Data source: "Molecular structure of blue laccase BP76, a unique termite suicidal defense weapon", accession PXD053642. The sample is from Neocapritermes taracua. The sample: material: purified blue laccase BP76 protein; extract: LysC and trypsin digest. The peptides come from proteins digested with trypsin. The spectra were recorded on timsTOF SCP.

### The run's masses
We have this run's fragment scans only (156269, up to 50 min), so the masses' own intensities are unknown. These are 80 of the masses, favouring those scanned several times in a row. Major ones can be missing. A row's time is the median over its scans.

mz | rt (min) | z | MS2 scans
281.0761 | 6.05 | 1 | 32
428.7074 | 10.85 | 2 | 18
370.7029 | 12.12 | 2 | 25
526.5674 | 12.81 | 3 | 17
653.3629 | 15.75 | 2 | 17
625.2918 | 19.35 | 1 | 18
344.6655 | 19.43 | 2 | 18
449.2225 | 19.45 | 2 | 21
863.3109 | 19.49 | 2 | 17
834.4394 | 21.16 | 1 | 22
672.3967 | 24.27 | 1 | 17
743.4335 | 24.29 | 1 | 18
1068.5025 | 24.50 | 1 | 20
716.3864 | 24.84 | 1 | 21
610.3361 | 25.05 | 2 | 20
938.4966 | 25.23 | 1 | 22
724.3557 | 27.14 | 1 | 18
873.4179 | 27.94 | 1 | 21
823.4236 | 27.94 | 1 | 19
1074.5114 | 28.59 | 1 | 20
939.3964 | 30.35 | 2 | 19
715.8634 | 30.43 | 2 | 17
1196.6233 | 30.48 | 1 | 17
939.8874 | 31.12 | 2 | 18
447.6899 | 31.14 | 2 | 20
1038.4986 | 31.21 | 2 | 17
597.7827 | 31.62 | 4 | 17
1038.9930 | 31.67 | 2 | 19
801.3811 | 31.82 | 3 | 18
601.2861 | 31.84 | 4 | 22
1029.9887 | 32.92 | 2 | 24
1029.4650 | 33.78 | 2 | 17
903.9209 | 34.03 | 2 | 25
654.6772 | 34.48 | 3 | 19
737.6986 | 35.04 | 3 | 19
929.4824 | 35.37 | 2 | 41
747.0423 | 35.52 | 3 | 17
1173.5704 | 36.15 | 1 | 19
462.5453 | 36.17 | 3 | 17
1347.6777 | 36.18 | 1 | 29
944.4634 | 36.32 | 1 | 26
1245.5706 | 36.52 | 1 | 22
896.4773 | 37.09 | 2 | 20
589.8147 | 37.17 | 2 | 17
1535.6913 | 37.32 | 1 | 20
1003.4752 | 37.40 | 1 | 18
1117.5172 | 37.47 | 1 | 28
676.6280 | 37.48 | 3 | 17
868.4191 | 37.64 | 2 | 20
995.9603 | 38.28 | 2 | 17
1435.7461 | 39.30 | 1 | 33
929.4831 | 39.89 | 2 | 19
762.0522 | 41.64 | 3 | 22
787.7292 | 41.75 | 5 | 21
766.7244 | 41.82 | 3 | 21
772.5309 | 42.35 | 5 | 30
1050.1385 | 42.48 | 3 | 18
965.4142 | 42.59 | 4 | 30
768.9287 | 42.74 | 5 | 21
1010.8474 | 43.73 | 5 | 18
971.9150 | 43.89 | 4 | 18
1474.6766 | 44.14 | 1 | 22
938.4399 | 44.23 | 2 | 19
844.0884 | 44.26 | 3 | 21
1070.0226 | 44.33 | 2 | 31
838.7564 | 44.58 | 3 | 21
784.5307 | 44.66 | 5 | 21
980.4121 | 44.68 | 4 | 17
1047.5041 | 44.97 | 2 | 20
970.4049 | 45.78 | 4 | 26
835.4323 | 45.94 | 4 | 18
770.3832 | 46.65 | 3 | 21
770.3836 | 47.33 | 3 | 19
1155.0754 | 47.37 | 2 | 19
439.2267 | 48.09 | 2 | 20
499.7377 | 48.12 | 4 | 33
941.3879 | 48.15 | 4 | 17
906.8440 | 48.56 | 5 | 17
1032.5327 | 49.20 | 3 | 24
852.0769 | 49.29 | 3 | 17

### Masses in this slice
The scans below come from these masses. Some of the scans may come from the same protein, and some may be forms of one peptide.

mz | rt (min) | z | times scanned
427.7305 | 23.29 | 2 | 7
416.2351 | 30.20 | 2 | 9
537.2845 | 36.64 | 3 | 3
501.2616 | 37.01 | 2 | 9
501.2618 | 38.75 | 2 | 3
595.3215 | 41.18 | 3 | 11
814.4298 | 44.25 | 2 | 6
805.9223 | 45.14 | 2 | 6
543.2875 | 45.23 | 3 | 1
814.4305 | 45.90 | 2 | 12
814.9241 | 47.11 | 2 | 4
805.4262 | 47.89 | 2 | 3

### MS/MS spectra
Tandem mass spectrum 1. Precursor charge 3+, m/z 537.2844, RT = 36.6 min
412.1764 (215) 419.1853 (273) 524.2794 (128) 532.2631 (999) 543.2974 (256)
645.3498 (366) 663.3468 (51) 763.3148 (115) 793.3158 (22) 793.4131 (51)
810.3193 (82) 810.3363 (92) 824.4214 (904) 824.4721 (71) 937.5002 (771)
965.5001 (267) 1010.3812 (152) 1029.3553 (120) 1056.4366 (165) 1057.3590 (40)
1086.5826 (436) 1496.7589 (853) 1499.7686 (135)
Identified fragments:
* 419.1853 = y3 +EDR
* 532.2631 = y4 +L
* 645.3498 = y5 +L
* 543.2974 = y9++
* 1496.7589 = y13
* 965.5001 = b9
* 937.5002 = a9
* 412.1764 = internal-PGQE
Potential peptides:
1) LPGQEPIT(-h2o)FLLEDR (35%)
2) other (65%)

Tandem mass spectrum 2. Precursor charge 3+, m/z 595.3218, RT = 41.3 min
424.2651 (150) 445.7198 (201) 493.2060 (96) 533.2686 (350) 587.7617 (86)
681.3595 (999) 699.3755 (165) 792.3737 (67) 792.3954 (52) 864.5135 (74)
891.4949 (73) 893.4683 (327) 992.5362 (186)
Identified fragments:
* 893.4683 = y7
* 424.2651 = b4
* 681.3595 = b6 +QE
* 891.4949 = b8 +PI
* 992.5362 = b9 +T
Potential peptides:
1) RLPGQEPITFLLEDR (90%)

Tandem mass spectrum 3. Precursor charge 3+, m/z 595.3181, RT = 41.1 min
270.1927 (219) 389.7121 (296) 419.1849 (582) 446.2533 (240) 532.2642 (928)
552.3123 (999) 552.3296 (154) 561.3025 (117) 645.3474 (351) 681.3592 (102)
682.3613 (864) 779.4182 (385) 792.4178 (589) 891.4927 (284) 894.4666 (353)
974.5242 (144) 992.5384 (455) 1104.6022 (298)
Same precursor as scan 2 and at about the same time. Shared peaks include scan 2's b6, b8 and b9.
Identified fragments:
* 419.1849 = y3 +EDR
* 532.2642 = y4 +L
* 645.3474 = y5 +L
* 792.4178 = y6 +F
* 552.3123 = y9++ +PIT
* 270.1927 = b2 +RL
* 552.3296 = b5 +PGQ
* 681.3592 = b6 +E
* 389.7121 = b7++ +P
* 891.4927 = b8 +I
* 446.2533 = b8++
* 992.5384 = b9 +T
* 974.5242 = b9-H2O
* 561.3025 = b10-H2O++
Potential peptides:
1) RLPGQEPITFLLEDR (99%)

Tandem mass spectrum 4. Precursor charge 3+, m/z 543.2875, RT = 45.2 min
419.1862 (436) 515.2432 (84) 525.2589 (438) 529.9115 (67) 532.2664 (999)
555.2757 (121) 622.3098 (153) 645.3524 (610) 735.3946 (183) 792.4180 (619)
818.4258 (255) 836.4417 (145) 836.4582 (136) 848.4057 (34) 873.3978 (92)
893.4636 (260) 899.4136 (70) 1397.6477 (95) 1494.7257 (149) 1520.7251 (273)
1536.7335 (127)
Compared with scan 3, this peptide measures about 156.09 Da lighter. Recurring here: that scan's y3, y4, y5 and y6. Moved by the same mass: that scan's b6 to 525.2589 (b5 here), b8 to 735.3946 (b7 here), b9 to 836.4582 (b8 here).
Identified fragments:
* 419.1862 = y3 +EDR
* 532.2664 = y4 +L
* 645.3524 = y5 +L
* 792.4180 = y6 +F
* 893.4636 = y7 +T
* 525.2589 = b5
* 622.3098 = b6 +P
* 735.3946 = b7 +I
* 836.4582 = b8 +T
* 515.2432 = y4-NH3
* 818.4258 = b8-H2O
Potential peptides:
1) LPGQEPITFLLEDR (98%)

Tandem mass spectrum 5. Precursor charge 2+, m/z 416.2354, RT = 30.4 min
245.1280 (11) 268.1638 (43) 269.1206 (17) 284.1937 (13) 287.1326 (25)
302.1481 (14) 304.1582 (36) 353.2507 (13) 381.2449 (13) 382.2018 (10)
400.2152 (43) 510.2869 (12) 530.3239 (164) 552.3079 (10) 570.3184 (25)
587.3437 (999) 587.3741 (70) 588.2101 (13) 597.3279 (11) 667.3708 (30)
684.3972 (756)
Identified fragments:
* 304.1582 = y2 +Q(deam)R
* 530.3239 = y4 +LL
* 587.3437 = y5 +G
* 684.3972 = y6 +P
* 245.1280 = b2 +FP
* 302.1481 = b3 +G
* 287.1326 = y2-NH3
* 400.2152 = y3-NH3
* 570.3184 = y5-NH3
* 667.3708 = y6-NH3
* 268.1638 = internal-PGL
* 284.1937 = internal-GLL
* 381.2449 = internal-PGLL
* 510.2869 = internal-PGLLQ(deam)
Potential peptides:
1) FPGLLQ(deam)R (99%)

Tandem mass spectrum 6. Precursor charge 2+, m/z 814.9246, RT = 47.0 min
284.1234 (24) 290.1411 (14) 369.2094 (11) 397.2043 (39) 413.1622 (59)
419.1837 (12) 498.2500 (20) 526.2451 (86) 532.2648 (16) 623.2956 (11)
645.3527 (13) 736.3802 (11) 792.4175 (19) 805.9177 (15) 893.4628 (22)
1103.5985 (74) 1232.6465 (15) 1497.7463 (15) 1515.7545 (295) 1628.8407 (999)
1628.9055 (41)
Against scan 4, the neutral mass is about 0.99 Da heavier. The peaks in common include scan 4's y3, y4, y5, y6 and y7. Moved by the same mass: scan 4's b5 to 526.2451, b6 to 623.2956, b7 to 736.3802.
Identified fragments:
* 290.1411 = y2 +DR
* 419.1837 = y3 +E
* 532.2648 = y4 +L
* 645.3527 = y5 +L
* 792.4175 = y6 +F
* 893.4628 = y7 +T
* 1103.5985 = y9 +PI
* 1232.6465 = y10 +E
* 1515.7545 = y13 +PGQ(deam)
* 397.2043 = b4
* 526.2451 = b5 +E
* 623.2956 = b6 +P
* 736.3802 = b7 +I
* 1497.7463 = y13-H2O
* 369.2094 = a4
* 498.2500 = a5
* 805.9177 = prec-H2O++
* 1628.8407 = prec
* 284.1234 = internal-PGQ(deam)
* 413.1622 = internal-PGQ(deam)E
Potential peptides:
1) LPGQ(deam)EPITFLLEDR (95%)

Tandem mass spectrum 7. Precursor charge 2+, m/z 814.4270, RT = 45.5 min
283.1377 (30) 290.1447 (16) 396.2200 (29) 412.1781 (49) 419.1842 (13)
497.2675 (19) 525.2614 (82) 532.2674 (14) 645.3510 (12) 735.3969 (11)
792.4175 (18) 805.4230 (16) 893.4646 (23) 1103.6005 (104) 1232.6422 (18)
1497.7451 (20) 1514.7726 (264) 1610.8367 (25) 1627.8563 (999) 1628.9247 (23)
Same neutral mass as scan 4, in a different charge state and at about the same time. Recurring here: that scan's b5, b7, y3, y4, y5, y6 and y7.
Identified fragments:
* 290.1447 = y2 +DR
* 419.1842 = y3 +E
* 532.2674 = y4 +L
* 645.3510 = y5 +L
* 792.4175 = y6 +F
* 893.4646 = y7 +T
* 1103.6005 = y9 +PI
* 1232.6422 = y10 +E
* 1514.7726 = y13 +PGQ
* 396.2200 = b4
* 525.2614 = b5 +E
* 735.3969 = b7 +PI
* 1497.7451 = y13-NH3
* 497.2675 = a5
* 805.4230 = prec-H2O++
* 1627.8563 = prec
* 283.1377 = internal-PGQ
* 412.1781 = internal-PGQE
Potential peptides:
1) LPGQEPITFLLEDR (99%)

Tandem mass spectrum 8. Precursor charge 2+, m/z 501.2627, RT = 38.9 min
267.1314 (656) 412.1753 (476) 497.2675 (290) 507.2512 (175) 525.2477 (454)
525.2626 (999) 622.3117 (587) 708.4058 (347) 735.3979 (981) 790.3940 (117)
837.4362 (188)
Identified fragments:
* 267.1314 = y2 +TF
* 525.2626 = b5
* 622.3117 = b6 +P
* 735.3979 = b7 +I
* 507.2512 = b5-H2O
Potential peptides:
1) LPGQEPITF (35%)
2) other (65%)

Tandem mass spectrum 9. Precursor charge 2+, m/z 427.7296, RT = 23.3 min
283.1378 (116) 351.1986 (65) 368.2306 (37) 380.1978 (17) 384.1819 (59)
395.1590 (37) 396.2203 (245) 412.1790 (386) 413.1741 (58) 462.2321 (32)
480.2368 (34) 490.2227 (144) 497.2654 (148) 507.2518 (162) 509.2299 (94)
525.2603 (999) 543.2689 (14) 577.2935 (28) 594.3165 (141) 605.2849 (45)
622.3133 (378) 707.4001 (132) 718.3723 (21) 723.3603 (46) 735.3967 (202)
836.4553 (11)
Relative to scan 7, the neutral mass is about 773.39 Da lighter. Shared peaks include scan 7's b4, b5 and b7.
Identified fragments:
* 396.2203 = b4
* 525.2603 = b5 +E
* 622.3133 = b6 +P
* 735.3967 = b7 +I
* 723.3603 = y7-H2O
* 507.2518 = b5-H2O
* 605.2849 = b6-NH3
* 718.3723 = b7-NH3
* 368.2306 = a4
* 283.1378 = internal-PGQ
Potential peptides:
1) LPGQEPIT (80%)
2) other (20%)

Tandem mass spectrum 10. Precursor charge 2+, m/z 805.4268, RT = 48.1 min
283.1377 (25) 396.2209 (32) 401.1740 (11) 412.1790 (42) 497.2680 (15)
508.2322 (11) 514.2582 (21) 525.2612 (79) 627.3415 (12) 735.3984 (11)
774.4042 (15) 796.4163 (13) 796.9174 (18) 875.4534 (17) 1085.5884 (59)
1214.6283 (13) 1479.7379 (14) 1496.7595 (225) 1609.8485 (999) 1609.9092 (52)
Compared with scan 7, this peptide measures about 18.00 Da lighter. Shared peaks include scan 7's b4, b5 and b7. Moved by the same mass: that scan's y3 to 401.1740, y4 to 514.2582, y5 to 627.3415, y6 to 774.4042, y7 to 875.4534.
Identified fragments:
* 401.1740 = y3 +ED(-h2o)R
* 514.2582 = y4 +L
* 627.3415 = y5 +L
* 774.4042 = y6 +F
* 875.4534 = y7 +T
* 1085.5884 = y9 +PI
* 1214.6283 = y10 +E
* 1496.7595 = y13 +PGQ
* 396.2209 = b4
* 525.2612 = b5 +E
* 735.3984 = b7 +PI
* 1479.7379 = y13-NH3
* 508.2322 = b5-NH3
* 497.2680 = a5
* 796.4163 = prec-H2O++
* 796.9174 = prec-NH3++
* 1609.8485 = prec
* 283.1377 = internal-PGQ
* 412.1790 = internal-PGQE
Potential peptides:
1) LPGQEPITFLLED(-h2o)R (50%)
2) LPGQEPITFLLE(-h2o)DR (35%)
These differ only in where the modification sits.

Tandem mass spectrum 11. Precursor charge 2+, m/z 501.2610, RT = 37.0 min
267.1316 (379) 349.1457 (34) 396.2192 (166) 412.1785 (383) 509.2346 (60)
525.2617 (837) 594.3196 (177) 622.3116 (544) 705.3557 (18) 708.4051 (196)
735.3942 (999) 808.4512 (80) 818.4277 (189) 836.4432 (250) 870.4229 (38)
Against scan 7, the neutral mass is about 626.33 Da lighter. Shared peaks include that scan's b4, b5 and b7. Moved by the same mass: that scan's y7 to 267.1316 (y2 here).
Identified fragments:
* 267.1316 = y2 +TF
* 396.2192 = b4
* 525.2617 = b5 +E
* 622.3116 = b6 +P
* 735.3942 = b7 +I
* 836.4432 = b8 +T
* 870.4229 = y8-H2O
* 818.4277 = b8-H2O
* 594.3196 = a6
* 808.4512 = a8
* 412.1785 = internal-PGQE
Potential peptides:
1) LPGQEPITF (98%)

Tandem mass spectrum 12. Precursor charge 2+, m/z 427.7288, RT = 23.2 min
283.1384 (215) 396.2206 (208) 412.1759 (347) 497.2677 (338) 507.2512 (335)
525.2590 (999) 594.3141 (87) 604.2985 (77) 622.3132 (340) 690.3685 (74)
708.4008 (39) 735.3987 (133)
Relative to scan 11, this peptide measures about 147.06 Da lighter. Recurring here: scan 11's b4, b5, b6 and b7.
Identified fragments:
* 396.2206 = b4
* 525.2590 = b5 +E
* 622.3132 = b6 +P
* 735.3987 = b7 +I
* 507.2512 = b5-H2O
* 604.2985 = b6-H2O
* 283.1384 = internal-PGQ
Potential peptides:
1) LPGQEPIT (85%)
2) other (15%)

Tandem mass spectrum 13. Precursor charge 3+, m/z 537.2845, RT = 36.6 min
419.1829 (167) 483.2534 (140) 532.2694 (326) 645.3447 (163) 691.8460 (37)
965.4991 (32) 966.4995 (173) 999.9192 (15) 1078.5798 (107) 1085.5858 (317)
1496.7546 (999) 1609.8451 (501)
Identified fragments:
* 419.1829 = y3 +EDR
* 532.2694 = y4 +L
* 645.3447 = y5 +L
* 1085.5858 = y9
* 1496.7546 = y13
* 965.4991 = b9
* 1078.5798 = b10 +L
* 691.8460 = y12-NH3++
* 1609.8451 = prec
Potential peptides:
1) LPGQEPIT(-h2o)FLLEDR (35%)
2) other (65%)

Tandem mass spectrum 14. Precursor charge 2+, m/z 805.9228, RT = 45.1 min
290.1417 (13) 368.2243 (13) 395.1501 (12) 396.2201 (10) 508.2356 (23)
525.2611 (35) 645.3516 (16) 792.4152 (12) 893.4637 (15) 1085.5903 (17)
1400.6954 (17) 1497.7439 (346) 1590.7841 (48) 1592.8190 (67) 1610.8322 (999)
Identified fragments: none made
Potential peptides: no reliable match

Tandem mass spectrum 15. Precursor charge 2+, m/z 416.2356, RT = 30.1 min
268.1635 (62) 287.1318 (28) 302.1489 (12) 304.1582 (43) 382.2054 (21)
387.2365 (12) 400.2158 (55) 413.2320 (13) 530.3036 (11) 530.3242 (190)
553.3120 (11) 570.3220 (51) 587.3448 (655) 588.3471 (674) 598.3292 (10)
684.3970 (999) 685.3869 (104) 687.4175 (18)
The same precursor as scan 5 and at about the same time. The peaks in common include scan 5's b3, y2, y4, y5 and y6.
Identified fragments:
* 304.1582 = y2 +Q(deam)R
* 530.3242 = y4 +LL
* 587.3448 = y5 +G
* 684.3970 = y6 +P
* 302.1489 = b3 +FPG
* 287.1318 = y2-NH3
* 400.2158 = y3-NH3
* 570.3220 = y5-NH3
* 268.1635 = internal-PGL
* 413.2320 = internal-GLLQ(deam)
Potential peptides:
1) FPGLLQ(deam)R (99%)

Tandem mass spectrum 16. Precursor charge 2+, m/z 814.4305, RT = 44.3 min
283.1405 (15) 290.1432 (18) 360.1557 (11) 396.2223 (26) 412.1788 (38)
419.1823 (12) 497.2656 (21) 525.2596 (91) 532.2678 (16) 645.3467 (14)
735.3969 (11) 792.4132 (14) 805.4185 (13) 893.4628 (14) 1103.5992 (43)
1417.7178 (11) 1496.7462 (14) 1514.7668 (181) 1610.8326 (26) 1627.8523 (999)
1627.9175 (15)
The same neutral mass as scan 4, at another charge. Recurring here: that scan's b5, b7, y3, y4, y5, y6 and y7.
Identified fragments:
* 290.1432 = y2 +DR
* 419.1823 = y3 +E
* 532.2678 = y4 +L
* 645.3467 = y5 +L
* 792.4132 = y6 +F
* 893.4628 = y7 +T
* 1103.5992 = y9 +PI
* 1417.7178 = y12 +GQE
* 1514.7668 = y13 +P
* 396.2223 = b4
* 525.2596 = b5 +E
* 735.3969 = b7 +PI
* 1496.7462 = y13-H2O
* 497.2656 = a5
* 805.4185 = prec-H2O++
* 1627.8523 = prec
* 412.1788 = internal-PGQE
Potential peptides:
1) LPGQEPITFLLEDR (99%)

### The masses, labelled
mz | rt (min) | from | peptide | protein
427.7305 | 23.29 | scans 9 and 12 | LPGQEPIT | Laccase BP76 (A0A0S3AND7)
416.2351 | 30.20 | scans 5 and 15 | FPGLLQ(deam)R | Laccase BP76 (A0A0S3AND7)
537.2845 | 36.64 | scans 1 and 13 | LPGQEPIT(-h2o)FLLEDR (only a guess) | Laccase BP76 (A0A0S3AND7), if the peptide is right
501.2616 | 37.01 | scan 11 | LPGQEPITF | Laccase BP76 (A0A0S3AND7)
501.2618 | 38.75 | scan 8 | LPGQEPITF (only a guess) | Laccase BP76 (A0A0S3AND7), if the peptide is right
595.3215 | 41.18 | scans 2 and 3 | RLPGQEPITFLLEDR | Laccase BP76 (A0A0S3AND7)
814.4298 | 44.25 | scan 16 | LPGQEPITFLLEDR | Laccase BP76 (A0A0S3AND7)
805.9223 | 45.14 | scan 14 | unlabelled | -
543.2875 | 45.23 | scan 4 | LPGQEPITFLLEDR | Laccase BP76 (A0A0S3AND7)
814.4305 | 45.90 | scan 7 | LPGQEPITFLLEDR | Laccase BP76 (A0A0S3AND7)
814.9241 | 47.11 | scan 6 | LPGQ(deam)EPITFLLEDR | Laccase BP76 (A0A0S3AND7)
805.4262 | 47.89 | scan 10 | LPGQEPITFLLED(-h2o)R (site uncertain) | Laccase BP76 (A0A0S3AND7)

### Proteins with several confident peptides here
- Scans 2, 3, 4, 5, 6, 7, 10, 11, 12, 15 and 16: 5 peptides of Laccase BP76 (A0A0S3AND7, Neocapritermes taracua). These scans cover residues 235-255 of its 657 residues. Scans 1, 8, 9 and 13 may belong here too.